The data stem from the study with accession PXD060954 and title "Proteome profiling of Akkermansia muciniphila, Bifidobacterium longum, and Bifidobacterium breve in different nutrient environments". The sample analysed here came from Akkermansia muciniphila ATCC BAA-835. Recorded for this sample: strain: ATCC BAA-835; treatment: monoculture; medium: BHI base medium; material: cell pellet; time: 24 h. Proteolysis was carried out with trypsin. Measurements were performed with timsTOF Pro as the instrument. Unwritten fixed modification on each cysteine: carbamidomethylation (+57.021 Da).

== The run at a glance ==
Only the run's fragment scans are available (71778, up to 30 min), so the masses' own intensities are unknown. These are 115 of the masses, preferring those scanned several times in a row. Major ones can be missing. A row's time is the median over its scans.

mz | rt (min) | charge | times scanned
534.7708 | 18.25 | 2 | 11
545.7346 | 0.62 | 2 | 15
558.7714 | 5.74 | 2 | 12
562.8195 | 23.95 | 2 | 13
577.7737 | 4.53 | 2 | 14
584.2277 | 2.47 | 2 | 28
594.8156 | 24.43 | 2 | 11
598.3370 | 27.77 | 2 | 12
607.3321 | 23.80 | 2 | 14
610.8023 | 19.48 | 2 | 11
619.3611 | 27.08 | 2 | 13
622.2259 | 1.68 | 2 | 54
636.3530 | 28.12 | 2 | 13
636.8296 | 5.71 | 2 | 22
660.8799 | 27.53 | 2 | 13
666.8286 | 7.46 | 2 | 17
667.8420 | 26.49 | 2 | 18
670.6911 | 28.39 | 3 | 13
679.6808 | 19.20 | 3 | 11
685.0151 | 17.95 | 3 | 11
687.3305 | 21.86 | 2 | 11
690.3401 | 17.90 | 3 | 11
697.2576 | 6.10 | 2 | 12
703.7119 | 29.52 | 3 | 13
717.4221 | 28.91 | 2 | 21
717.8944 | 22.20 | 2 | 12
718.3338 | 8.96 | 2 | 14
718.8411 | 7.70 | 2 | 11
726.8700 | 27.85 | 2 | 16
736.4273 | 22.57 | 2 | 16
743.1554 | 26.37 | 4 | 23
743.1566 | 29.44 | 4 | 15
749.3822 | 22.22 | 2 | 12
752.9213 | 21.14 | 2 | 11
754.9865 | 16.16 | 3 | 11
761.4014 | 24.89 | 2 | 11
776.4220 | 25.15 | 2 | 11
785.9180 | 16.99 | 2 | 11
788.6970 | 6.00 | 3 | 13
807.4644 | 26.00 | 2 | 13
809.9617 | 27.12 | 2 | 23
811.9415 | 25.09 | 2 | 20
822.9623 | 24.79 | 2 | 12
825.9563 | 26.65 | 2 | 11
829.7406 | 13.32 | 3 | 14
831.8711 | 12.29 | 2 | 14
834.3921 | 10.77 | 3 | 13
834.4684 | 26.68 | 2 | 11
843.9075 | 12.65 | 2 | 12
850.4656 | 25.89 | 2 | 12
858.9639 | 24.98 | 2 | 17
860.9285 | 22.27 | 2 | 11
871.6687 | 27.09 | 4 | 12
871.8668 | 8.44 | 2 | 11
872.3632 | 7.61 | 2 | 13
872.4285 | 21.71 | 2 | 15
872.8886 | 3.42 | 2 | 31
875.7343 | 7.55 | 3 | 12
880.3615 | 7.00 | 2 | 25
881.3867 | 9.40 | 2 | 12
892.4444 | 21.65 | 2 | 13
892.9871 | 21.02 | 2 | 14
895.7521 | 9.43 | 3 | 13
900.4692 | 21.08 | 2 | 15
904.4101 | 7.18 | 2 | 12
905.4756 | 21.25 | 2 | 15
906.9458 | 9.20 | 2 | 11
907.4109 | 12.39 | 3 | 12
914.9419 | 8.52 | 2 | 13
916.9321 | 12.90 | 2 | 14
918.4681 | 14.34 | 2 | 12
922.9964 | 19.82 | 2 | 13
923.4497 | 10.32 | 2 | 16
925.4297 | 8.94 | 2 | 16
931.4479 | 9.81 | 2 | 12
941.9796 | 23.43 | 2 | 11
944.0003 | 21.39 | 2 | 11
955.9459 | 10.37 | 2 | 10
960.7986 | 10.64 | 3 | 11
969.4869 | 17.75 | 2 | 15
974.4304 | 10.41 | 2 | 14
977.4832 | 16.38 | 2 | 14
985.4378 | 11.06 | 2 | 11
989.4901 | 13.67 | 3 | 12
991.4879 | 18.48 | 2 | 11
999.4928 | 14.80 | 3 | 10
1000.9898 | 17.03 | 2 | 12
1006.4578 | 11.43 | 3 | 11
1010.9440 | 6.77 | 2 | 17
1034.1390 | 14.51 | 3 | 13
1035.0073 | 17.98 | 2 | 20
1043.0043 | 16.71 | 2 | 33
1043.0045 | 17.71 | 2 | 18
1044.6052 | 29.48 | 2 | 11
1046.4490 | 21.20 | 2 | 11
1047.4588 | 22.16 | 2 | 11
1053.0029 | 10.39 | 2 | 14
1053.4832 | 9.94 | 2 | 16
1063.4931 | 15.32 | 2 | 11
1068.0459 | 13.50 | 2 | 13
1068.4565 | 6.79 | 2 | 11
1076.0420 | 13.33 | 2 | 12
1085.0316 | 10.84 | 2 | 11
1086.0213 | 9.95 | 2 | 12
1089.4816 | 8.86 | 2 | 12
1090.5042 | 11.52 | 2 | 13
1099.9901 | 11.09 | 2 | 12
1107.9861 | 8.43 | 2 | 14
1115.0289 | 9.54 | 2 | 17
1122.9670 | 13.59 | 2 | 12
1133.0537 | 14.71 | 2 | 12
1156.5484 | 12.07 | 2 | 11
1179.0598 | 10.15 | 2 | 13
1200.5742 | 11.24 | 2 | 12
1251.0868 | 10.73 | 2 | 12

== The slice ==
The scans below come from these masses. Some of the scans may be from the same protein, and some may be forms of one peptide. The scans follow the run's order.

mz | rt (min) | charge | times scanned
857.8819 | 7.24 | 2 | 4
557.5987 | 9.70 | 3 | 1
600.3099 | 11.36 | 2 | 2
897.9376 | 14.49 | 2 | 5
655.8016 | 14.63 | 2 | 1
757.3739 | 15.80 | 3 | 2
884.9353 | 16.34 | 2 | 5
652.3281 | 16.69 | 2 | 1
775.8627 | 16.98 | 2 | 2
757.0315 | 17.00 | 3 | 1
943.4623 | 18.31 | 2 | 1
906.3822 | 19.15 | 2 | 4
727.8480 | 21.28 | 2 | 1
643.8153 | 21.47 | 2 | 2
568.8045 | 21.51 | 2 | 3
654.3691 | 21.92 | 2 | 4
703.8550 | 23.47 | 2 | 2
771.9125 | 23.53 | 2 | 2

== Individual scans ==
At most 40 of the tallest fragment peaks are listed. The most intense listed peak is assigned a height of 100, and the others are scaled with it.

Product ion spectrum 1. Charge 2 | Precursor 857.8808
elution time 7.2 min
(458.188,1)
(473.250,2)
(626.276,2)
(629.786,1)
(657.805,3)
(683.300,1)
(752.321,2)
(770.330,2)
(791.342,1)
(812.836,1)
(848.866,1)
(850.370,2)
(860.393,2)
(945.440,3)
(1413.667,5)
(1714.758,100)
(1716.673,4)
Candidate: no peptide assigned

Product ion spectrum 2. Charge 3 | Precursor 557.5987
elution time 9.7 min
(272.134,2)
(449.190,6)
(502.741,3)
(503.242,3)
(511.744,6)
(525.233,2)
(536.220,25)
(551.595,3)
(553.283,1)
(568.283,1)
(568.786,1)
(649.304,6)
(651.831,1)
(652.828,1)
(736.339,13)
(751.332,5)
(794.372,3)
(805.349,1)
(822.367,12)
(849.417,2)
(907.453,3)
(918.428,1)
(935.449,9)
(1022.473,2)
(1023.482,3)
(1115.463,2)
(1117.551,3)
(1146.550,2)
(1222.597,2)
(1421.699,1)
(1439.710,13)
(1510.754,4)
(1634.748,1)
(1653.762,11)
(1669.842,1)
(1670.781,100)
Candidate: CAHRPEALSISCGGR
ID confidence: high, 99%
Protein: Uncharacterized protein (Amuc_0054, B2ULB1)
Peaks accounted for: y_4 at 449.190 | y_5 at 536.220 | y_6 at 649.304 | y_7 at 736.339 | y_8 at 849.417 | y_11 at 1146.550 | y_12^2+ at 651.831 | y_13 at 1439.710 | y_14 at 1510.754 | b_4 at 525.233 | b_6 at 751.332 | b_7 at 822.367 | b_8 at 935.449 | b_9 at 1022.473 | b_9^2+ at 511.744 | b_10^2+ at 568.283 | b_11 at 1222.597 | y_3-17 at 272.134 | y_13-18 at 1421.699 | b_7-17 at 805.349 | b_8-17 at 918.428 | b_9-18^2+ at 502.741 | b_10-18 at 1117.551 | a_7 at 794.372 | a_8 at 907.453 | prec-18^3+ at 551.595 | prec at 1670.781 | b_9-18^2+ isotope at 503.242 | b_10^2+ isotope at 568.786

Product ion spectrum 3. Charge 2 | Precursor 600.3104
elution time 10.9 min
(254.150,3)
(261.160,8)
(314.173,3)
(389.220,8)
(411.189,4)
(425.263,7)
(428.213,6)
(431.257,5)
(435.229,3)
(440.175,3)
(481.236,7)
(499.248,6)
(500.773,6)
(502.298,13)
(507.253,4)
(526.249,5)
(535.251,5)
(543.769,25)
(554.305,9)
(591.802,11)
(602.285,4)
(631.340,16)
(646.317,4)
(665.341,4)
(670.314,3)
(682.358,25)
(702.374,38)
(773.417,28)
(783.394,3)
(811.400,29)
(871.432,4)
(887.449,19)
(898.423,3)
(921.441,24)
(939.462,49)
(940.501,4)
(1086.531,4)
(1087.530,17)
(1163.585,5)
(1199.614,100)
Candidate: LFQEQEHLR
ID confidence: high, 99%
Protein: DNA 3'-5' helicase (Amuc_0683, B2UPY5)
Peaks accounted for: y_3 at 425.263 | y_4 at 554.305 | y_5 at 682.358 | y_6 at 811.400 | y_7 at 939.462 | y_8 at 1086.531 | y_8^2+ at 543.769 | b_2 at 261.160 | b_3 at 389.220 | b_5 at 646.317 | y_5-17 at 665.341 | y_7-18 at 921.441 | y_8-17^2+ at 535.251 | prec-17^2+ at 591.802 | prec at 1199.614
Probably mixed in: EALNAAEANVAK (2+), giving b_3 at 314.173 | b_4 at 428.213 | b_5 at 499.248 | y_5 at 502.298 | y_6 at 631.340 | y_7 at 702.374 | y_8 at 773.417

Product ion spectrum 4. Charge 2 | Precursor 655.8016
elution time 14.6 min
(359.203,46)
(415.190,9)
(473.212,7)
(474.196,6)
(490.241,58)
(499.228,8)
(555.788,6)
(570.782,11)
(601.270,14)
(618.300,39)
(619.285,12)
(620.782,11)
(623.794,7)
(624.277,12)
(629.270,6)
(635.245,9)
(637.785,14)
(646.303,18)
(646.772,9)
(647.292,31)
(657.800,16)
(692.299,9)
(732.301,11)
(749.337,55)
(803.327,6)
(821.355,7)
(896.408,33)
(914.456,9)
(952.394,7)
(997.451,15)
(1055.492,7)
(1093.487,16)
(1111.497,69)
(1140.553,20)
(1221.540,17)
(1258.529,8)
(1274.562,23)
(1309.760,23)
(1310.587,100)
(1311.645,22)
Candidate: AQGGTFMQMPSR
ID confidence: high, 99%
Protein: DNA 3'-5' helicase (Amuc_0683, B2UPY5)
Peaks accounted for: y_3 at 359.203 | y_4 at 490.241 | y_5 at 618.300 | y_6 at 749.337 | y_7 at 896.408 | y_8 at 997.451 | y_8^2+ at 499.228 | y_10 at 1111.497 | b_5 at 415.190 | b_8 at 821.355 | b_9 at 952.394 | y_4-17 at 473.212 | y_5-17 at 601.270 | y_10-18 at 1093.487 | y_11-18 at 1221.540 | prec at 1310.587

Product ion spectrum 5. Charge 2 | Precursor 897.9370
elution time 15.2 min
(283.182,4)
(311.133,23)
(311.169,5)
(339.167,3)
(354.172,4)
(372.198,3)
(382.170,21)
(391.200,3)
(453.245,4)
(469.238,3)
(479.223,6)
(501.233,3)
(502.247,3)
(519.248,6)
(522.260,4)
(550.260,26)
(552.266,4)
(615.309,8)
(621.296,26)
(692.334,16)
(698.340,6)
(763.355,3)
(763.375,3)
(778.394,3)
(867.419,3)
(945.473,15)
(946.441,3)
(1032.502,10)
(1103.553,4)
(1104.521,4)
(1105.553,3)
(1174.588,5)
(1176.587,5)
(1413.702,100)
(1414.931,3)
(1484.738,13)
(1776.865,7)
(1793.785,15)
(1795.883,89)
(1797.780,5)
Candidate: none found

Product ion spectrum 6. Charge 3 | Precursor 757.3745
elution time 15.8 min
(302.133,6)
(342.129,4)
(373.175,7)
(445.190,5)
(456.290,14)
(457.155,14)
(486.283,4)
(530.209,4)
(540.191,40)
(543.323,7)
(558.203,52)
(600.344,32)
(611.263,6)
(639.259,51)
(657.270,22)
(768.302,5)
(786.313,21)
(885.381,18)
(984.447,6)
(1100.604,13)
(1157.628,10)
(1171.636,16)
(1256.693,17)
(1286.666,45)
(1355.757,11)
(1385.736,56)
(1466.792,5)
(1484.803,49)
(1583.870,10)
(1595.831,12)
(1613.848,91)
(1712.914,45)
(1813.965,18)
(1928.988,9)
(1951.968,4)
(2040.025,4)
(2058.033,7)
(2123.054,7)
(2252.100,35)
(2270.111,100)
Candidate: no confident match

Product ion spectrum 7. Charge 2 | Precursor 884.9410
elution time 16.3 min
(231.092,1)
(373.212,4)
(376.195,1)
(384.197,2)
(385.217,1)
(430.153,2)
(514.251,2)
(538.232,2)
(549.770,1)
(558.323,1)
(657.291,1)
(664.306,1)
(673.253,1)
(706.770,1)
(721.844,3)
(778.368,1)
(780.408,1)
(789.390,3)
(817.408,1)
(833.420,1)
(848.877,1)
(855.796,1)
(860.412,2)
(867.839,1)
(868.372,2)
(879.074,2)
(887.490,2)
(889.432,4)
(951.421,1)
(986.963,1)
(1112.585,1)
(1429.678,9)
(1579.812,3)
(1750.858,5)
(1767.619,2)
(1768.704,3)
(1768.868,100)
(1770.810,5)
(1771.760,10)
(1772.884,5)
Candidate: HFVEGSPTLEDLAPEK
ID confidence: low, 60%
Protein: Uncharacterized protein (Amuc_0353, B2UMY6), if the peptide is right
Peaks accounted for: y_3 at 373.212 | y_10 at 1112.585 | b_3 at 384.197 | b_6 at 657.291 | prec at 1768.868

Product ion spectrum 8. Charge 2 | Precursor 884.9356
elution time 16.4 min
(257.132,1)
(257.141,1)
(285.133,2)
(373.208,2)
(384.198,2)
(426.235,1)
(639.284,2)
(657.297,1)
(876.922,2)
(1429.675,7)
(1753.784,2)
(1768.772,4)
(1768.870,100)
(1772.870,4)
Candidate: HFVEGSPTLEDLAPEK
ID confidence: fairly high, 90%
Protein: Uncharacterized protein (Amuc_0353, B2UMY6)
Peaks accounted for: y_3 at 373.208 | b_2 at 285.133 | b_3 at 384.198 | b_6 at 657.297 | y_4-18 at 426.235 | b_6-18 at 639.284 | a_2 at 257.141 | prec at 1768.870

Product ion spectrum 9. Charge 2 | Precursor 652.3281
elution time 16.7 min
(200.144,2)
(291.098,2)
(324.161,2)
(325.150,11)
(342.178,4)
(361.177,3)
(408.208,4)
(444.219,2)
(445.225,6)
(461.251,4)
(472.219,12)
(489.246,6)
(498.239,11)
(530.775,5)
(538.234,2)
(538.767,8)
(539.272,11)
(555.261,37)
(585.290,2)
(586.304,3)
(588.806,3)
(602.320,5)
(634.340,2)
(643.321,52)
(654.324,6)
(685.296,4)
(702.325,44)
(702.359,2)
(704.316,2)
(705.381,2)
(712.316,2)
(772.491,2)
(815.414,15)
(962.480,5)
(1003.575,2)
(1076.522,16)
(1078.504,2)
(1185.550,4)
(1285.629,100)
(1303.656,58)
Candidate: QVNFLFGHADR
ID confidence: high, 99%
Protein: Uncharacterized protein (Amuc_0353, B2UMY6)
Peaks accounted for: y_3 at 361.177 | y_4 at 498.239 | y_5 at 555.261 | y_6 at 702.325 | y_7 at 815.414 | y_7^2+ at 408.208 | y_8 at 962.480 | y_9 at 1076.522 | y_9^2+ at 538.767 | b_3 at 342.178 | b_4 at 489.246 | b_5 at 602.320 | y_5-17 at 538.234 | y_6-17 at 685.296 | b_3-18 at 324.161 | b_3-17 at 325.150 | b_4-17 at 472.219 | a_4 at 461.251 | prec-18^2+ at 643.321 | prec at 1303.656

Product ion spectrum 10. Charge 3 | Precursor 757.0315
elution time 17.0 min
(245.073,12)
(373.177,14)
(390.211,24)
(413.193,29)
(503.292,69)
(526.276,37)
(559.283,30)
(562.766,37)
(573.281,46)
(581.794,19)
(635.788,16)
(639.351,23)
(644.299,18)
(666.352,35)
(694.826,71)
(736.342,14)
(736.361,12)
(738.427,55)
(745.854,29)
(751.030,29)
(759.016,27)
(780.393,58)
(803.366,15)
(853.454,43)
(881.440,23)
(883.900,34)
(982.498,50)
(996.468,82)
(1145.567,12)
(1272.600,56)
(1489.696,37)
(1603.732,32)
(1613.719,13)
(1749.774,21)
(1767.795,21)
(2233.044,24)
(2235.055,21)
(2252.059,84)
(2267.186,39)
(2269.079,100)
Candidate: FQHILVDEYQDTNYLQSR
ID confidence: high, 99%
Protein: DNA 3'-5' helicase (Amuc_0683, B2UPY5)
Peaks accounted for: y_3 at 390.211 | y_4 at 503.292 | y_5 at 666.352 | y_6 at 780.393 | y_7 at 881.440 | y_8 at 996.468 | y_9^2+ at 562.766 | y_10^2+ at 644.299 | b_3 at 413.193 | b_4 at 526.276 | b_5 at 639.351 | b_6 at 738.427 | b_7 at 853.454 | b_8 at 982.498 | b_9 at 1145.567 | b_9^2+ at 573.281 | b_11^2+ at 694.826 | b_12 at 1489.696 | b_13 at 1603.732 | b_14^2+ at 883.900 | y_3-17 at 373.177 | y_10-17^2+ at 635.788 | y_13-17 at 1613.719 | b_12-18^2+ at 736.342 | b_14-17 at 1749.774 | prec-18^3+ at 751.030 | prec at 2269.079

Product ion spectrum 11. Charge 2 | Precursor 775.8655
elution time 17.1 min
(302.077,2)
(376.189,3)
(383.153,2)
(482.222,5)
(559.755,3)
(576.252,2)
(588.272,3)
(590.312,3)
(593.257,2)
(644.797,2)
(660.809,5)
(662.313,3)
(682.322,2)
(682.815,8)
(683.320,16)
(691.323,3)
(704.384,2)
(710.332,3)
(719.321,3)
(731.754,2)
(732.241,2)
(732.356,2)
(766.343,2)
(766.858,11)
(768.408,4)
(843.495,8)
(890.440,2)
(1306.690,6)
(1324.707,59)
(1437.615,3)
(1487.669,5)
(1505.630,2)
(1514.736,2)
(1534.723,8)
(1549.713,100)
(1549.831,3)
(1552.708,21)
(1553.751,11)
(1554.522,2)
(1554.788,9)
Candidate: unassigned

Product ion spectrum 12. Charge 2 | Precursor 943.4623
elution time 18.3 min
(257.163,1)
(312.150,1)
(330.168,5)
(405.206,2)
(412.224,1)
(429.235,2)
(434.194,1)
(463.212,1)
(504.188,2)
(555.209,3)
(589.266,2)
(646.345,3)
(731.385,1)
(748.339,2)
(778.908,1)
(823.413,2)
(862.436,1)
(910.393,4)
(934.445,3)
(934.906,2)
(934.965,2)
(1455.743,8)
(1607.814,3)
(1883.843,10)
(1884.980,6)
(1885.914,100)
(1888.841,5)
Candidate: YDFEKDETVLVLSDGR
ID confidence: fairly high, 90%
Protein: Uncharacterized protein (Amuc_0353, B2UMY6)
Peaks accounted for: y_4 at 434.194 | y_6 at 646.345 | y_14 at 1607.814 | b_4 at 555.209 | prec-18^2+ at 934.445 | prec-17^2+ at 934.965 | prec at 1885.914

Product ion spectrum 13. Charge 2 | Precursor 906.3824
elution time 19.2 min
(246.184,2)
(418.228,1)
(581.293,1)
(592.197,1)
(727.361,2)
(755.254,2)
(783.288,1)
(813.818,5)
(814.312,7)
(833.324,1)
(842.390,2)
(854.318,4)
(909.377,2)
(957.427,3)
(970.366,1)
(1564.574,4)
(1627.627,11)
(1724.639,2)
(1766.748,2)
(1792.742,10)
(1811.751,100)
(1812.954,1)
Candidate: no confident match

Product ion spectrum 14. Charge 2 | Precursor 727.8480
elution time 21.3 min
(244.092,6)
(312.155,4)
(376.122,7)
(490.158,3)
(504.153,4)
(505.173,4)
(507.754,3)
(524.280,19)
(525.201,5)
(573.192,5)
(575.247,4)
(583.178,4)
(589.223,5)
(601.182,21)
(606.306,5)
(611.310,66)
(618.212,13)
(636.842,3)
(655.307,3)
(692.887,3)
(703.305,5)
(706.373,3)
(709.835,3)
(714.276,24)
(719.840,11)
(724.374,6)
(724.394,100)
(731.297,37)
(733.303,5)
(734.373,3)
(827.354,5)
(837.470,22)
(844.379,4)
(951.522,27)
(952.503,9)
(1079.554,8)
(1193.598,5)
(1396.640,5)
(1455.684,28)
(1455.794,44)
Candidate: GADMENILSFTTR
ID confidence: high, 99%
Protein: DNA 3'-5' helicase (Amuc_0683, B2UPY5)
Peaks accounted for: y_4 at 524.280 | y_5 at 611.310 | y_6 at 724.394 | y_7 at 837.470 | y_8 at 951.522 | y_10^2+ at 606.306 | b_3 at 244.092 | b_6 at 618.212 | b_7 at 731.297 | b_8 at 844.379 | y_6-18 at 706.373 | y_10-18 at 1193.598 | y_11-17^2+ at 655.307 | b_6-17 at 601.182 | b_7-17 at 714.276 | b_8-17 at 827.354 | a_7 at 703.305 | int(DMEN) at 490.158

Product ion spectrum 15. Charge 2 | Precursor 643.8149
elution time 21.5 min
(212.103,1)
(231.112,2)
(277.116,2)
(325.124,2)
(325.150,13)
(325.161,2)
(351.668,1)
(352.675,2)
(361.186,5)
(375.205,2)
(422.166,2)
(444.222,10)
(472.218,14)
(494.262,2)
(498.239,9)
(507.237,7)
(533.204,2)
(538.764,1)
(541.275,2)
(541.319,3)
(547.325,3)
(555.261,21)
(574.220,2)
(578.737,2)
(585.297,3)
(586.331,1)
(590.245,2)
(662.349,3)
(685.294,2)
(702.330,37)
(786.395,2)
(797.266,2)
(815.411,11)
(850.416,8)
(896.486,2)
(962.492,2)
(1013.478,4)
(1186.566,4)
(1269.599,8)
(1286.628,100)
Compared with scan 9, this peptide measures about 17.03 Da lighter. Recurring here: that scan's y_3, y_4, y_5, y_6, y_7, y_8 and y_9^2+. Shifted by that mass: scan 9's b_3 to 325.150, b_4 to 472.218, b_5 to 585.297.
Candidate: [-17.0265]-QVNFLFGHADR
ID confidence: high, 99%
Protein: Uncharacterized protein (Amuc_0353, B2UMY6)
Peaks accounted for: y_3 at 361.186 | y_4 at 498.239 | y_5 at 555.261 | y_6 at 702.330 | y_6^2+ at 351.668 | y_7 at 815.411 | y_8 at 962.492 | y_9^2+ at 538.764 | b_3 at 325.150 | b_4 at 472.218 | b_5 at 585.297 | y_6-17 at 685.294 | a_4 at 444.222 | prec at 1286.628

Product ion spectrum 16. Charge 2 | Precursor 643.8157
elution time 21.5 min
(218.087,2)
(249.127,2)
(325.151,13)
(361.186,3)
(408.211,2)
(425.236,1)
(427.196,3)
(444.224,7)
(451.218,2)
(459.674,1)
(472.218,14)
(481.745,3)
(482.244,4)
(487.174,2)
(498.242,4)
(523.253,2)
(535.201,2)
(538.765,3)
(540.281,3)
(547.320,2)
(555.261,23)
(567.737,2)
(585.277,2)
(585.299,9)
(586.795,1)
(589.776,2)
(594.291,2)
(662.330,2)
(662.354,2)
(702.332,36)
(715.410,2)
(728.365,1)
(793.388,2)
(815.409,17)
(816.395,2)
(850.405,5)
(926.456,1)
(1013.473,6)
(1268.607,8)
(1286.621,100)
The same precursor as scan 15 and at about the same time. Recurring here: scan 15's b_4, b_5, y_3, y_4, y_5, y_6, y_7 and y_9^2+.
Candidate: [-17.0265]-QVNFLFGHADR
ID confidence: high, 99%
Protein: Uncharacterized protein (Amuc_0353, B2UMY6)
Peaks accounted for: y_3 at 361.186 | y_4 at 498.242 | y_5 at 555.261 | y_6 at 702.332 | y_7 at 815.409 | y_7^2+ at 408.211 | y_8^2+ at 481.745 | y_9^2+ at 538.765 | b_3 at 325.151 | b_4 at 472.218 | b_5 at 585.299 | b_8 at 926.456 | a_4 at 444.224 | prec at 1286.621 | y_8^2+ isotope at 482.244

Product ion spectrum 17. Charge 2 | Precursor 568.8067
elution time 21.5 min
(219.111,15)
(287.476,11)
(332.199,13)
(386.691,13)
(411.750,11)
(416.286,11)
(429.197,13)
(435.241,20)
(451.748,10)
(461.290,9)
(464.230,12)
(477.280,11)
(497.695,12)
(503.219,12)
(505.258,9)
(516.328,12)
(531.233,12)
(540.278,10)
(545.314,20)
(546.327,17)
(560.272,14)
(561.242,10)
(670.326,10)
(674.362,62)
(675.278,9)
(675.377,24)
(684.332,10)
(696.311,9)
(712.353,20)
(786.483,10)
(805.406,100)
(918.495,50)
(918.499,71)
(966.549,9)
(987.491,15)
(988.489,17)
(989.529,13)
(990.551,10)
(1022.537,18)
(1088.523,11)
Candidate: FALMEELGVK
ID confidence: fairly high, 90%
Protein: Riboflavin biosynthesis protein (Amuc_0748, B2UQ49)
Peaks accounted for: y_4 at 416.286 | y_6 at 674.362 | y_7 at 805.406 | y_8 at 918.495 | y_9 at 989.529 | b_2 at 219.111 | b_3 at 332.199 | int(EELG) at 429.197

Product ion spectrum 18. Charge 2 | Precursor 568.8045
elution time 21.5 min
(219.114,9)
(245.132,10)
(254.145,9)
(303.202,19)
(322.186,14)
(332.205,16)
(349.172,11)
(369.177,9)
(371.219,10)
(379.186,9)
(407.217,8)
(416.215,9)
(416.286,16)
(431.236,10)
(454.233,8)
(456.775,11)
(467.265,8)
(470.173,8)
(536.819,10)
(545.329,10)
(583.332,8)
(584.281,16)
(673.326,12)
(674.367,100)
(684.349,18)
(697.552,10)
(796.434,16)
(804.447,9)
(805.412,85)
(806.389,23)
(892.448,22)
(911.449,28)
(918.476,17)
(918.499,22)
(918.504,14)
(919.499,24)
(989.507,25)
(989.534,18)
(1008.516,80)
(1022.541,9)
The same precursor as scan 17 and at about the same time. Recurring here: scan 17's b_2, y_4, y_6, y_7, y_8 and y_9.
Candidate: FALMEELGVK
ID confidence: high, 99%
Protein: Riboflavin biosynthesis protein (Amuc_0748, B2UQ49)
Peaks accounted for: y_3 at 303.202 | y_4 at 416.286 | y_5 at 545.329 | y_6 at 674.367 | y_7 at 805.412 | y_8 at 918.499 | y_9 at 989.534 | b_2 at 219.114 | y_8 isotope at 919.499

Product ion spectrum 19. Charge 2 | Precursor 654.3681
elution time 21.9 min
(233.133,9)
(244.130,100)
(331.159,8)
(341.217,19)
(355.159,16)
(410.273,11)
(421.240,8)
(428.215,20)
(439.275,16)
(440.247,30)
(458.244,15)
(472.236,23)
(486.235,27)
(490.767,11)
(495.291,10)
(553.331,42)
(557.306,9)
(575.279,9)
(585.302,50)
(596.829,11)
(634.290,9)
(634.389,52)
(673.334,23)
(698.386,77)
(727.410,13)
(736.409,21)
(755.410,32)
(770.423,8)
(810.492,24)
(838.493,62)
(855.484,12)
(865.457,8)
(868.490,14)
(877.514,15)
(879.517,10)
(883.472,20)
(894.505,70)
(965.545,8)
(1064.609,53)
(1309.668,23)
Candidate: no confident match

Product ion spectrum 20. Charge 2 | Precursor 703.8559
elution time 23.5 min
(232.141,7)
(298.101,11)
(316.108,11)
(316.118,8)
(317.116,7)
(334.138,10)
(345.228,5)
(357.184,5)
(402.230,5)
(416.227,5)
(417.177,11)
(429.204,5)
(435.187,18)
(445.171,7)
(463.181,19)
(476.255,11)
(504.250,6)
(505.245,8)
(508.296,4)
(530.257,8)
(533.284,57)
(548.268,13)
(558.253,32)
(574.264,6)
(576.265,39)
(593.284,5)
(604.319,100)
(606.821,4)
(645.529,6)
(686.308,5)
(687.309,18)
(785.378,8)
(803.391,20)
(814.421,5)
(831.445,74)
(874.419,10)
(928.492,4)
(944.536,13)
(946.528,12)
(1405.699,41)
Candidate: EADFLQVAGMLGR
ID confidence: high, 99%
Protein: Riboflavin biosynthesis protein (Amuc_0748, B2UQ49)
Peaks accounted for: y_2 at 232.141 | y_3 at 345.228 | y_5 at 533.284 | y_6 at 604.319 | y_8 at 831.445 | y_8^2+ at 416.227 | y_9 at 944.536 | b_3 at 316.118 | b_4 at 463.181 | b_5 at 576.265 | b_7 at 803.391 | b_8 at 874.419 | y_8-17 at 814.421 | b_3-18 at 298.101 | b_4-18 at 445.171 | b_5-18 at 558.253 | b_6-18 at 686.308 | b_6-17 at 687.309 | b_7-18 at 785.378 | a_4 at 435.187 | a_5 at 548.268 | int(ADF) at 334.138

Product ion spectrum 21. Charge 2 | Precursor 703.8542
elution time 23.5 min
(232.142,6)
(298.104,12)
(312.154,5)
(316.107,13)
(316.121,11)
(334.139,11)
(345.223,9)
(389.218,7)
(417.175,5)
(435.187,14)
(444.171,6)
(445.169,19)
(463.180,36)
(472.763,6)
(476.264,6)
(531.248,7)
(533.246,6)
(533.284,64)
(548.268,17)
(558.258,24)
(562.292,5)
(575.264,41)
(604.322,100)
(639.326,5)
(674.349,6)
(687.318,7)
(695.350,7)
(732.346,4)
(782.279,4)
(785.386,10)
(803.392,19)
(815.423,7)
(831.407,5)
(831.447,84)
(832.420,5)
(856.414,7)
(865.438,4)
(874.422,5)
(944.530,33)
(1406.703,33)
Same precursor as scan 20 and at about the same time. The peaks in common include that scan's b_7, b_8, y_2, y_3, y_5, y_6, y_8 and y_9.
Candidate: EADFLQVAGMLGR
ID confidence: high, 99%
Protein: Riboflavin biosynthesis protein (Amuc_0748, B2UQ49)
Peaks accounted for: y_2 at 232.142 | y_3 at 345.223 | y_4 at 476.264 | y_5 at 533.284 | y_6 at 604.322 | y_8 at 831.447 | y_9 at 944.530 | y_9^2+ at 472.763 | y_12^2+ at 639.326 | b_4 at 463.180 | b_7 at 803.392 | b_8 at 874.422 | b_3-18 at 298.104 | b_4-18 at 445.169 | b_5-18 at 558.258 | b_7-18 at 785.386 | b_8-18 at 856.414 | a_4 at 435.187 | prec-17^2+ at 695.350 | prec at 1406.703 | int(ADF) at 334.139 | int(FLQ) at 389.218

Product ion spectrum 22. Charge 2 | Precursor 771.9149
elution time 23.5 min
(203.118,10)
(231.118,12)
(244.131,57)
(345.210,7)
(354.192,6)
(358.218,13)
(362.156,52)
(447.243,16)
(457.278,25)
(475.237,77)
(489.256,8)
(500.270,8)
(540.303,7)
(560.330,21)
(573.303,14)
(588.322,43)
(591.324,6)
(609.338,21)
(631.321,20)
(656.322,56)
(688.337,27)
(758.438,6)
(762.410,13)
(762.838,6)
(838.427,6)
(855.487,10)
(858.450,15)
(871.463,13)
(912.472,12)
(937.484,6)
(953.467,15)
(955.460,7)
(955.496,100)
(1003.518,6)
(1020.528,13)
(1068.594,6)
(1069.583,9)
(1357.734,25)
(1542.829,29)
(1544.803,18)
Candidate: MVMLLPGIGPGMAQK
ID confidence: high, 99%
Protein: DNA 3'-5' helicase (Amuc_0683, B2UPY5)
Peaks accounted for: y_6 at 631.321 | y_7 at 688.337 | y_9 at 858.450 | y_10 at 955.496 | y_11 at 1068.594 | b_2 at 231.118 | b_3 at 362.156 | b_4 at 475.237 | b_5 at 588.322 | b_8 at 855.487 | a_2 at 203.118 | a_4 at 447.243 | a_5 at 560.330

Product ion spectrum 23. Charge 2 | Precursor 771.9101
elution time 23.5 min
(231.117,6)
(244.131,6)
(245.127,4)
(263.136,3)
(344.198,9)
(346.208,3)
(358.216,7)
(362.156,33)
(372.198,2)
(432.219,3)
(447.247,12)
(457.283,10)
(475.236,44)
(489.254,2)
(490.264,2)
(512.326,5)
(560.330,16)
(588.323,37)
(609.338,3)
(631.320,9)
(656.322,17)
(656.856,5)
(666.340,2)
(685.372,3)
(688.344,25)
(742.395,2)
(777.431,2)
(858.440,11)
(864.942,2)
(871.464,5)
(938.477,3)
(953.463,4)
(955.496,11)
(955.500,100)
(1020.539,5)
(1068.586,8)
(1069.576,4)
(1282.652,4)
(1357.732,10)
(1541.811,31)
Same precursor as scan 22 and at about the same time. Recurring here: that scan's b_3, b_4, b_5, y_6, y_7, y_9, y_10 and y_11.
Candidate: MVMLLPGIGPGMAQK
ID confidence: high, 99%
Protein: DNA 3'-5' helicase (Amuc_0683, B2UPY5)
Peaks accounted for: y_3 at 346.208 | y_6 at 631.320 | y_7 at 688.344 | y_9 at 858.440 | y_10 at 955.500 | y_11 at 1068.586 | y_13^2+ at 656.856 | b_2 at 231.117 | b_3 at 362.156 | b_4 at 475.236 | b_5 at 588.323 | b_6 at 685.372 | b_7 at 742.395 | y_10-17 at 938.477 | a_4 at 447.247 | a_5 at 560.330 | int(VML) at 344.198 | int(MLL) at 358.216 | int(VMLL) at 457.283

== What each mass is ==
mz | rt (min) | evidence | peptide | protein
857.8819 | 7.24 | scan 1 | unknown | -
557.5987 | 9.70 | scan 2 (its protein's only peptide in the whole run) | CAHRPEALSISCGGR | Uncharacterized protein (B2ULB1) (rests on one peptide)
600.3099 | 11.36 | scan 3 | LFQEQEHLR | DNA 3'-5' helicase (B2UPY5)
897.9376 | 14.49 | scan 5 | unknown | -
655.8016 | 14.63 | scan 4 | AQGGTFMQMPSR | DNA 3'-5' helicase (B2UPY5)
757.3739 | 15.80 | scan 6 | unknown | -
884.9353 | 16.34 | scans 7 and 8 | HFVEGSPTLEDLAPEK | Uncharacterized protein (B2UMY6)
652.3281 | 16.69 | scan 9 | QVNFLFGHADR | Uncharacterized protein (B2UMY6)
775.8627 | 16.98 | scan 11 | unknown | -
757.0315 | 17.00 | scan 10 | FQHILVDEYQDTNYLQSR | DNA 3'-5' helicase (B2UPY5)
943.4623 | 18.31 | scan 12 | YDFEKDETVLVLSDGR | Uncharacterized protein (B2UMY6)
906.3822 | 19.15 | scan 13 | unknown | -
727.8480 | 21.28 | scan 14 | GADMENILSFTTR | DNA 3'-5' helicase (B2UPY5)
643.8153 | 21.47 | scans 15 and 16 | [-17.0265]-QVNFLFGHADR | Uncharacterized protein (B2UMY6)
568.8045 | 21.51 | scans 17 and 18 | FALMEELGVK | Riboflavin biosynthesis protein (B2UQ49)
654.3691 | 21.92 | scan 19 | unknown | -
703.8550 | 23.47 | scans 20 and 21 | EADFLQVAGMLGR | Riboflavin biosynthesis protein (B2UQ49)
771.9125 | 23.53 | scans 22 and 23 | MVMLLPGIGPGMAQK | DNA 3'-5' helicase (B2UPY5)

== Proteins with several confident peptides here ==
- Scans 3, 4, 10, 14, 22 and 23: 5 peptides of DNA 3'-5' helicase (Amuc_0683, B2UPY5). These scans cover residues 221-229, 236-253, 280-292, 433-447 and 642-653 of its 669 residues.
- Scans 8, 9, 12, 15 and 16: 3 peptides of Uncharacterized protein (Amuc_0353, B2UMY6). These scans cover residues 138-153, 168-178 and 293-308 of its 342 residues. Scan 7 may belong here too.
- Scans 17, 18, 20 and 21: 2 peptides of Riboflavin biosynthesis protein (Amuc_0748, B2UQ49). These scans cover residues 79-88 and 174-186 of its 311 residues.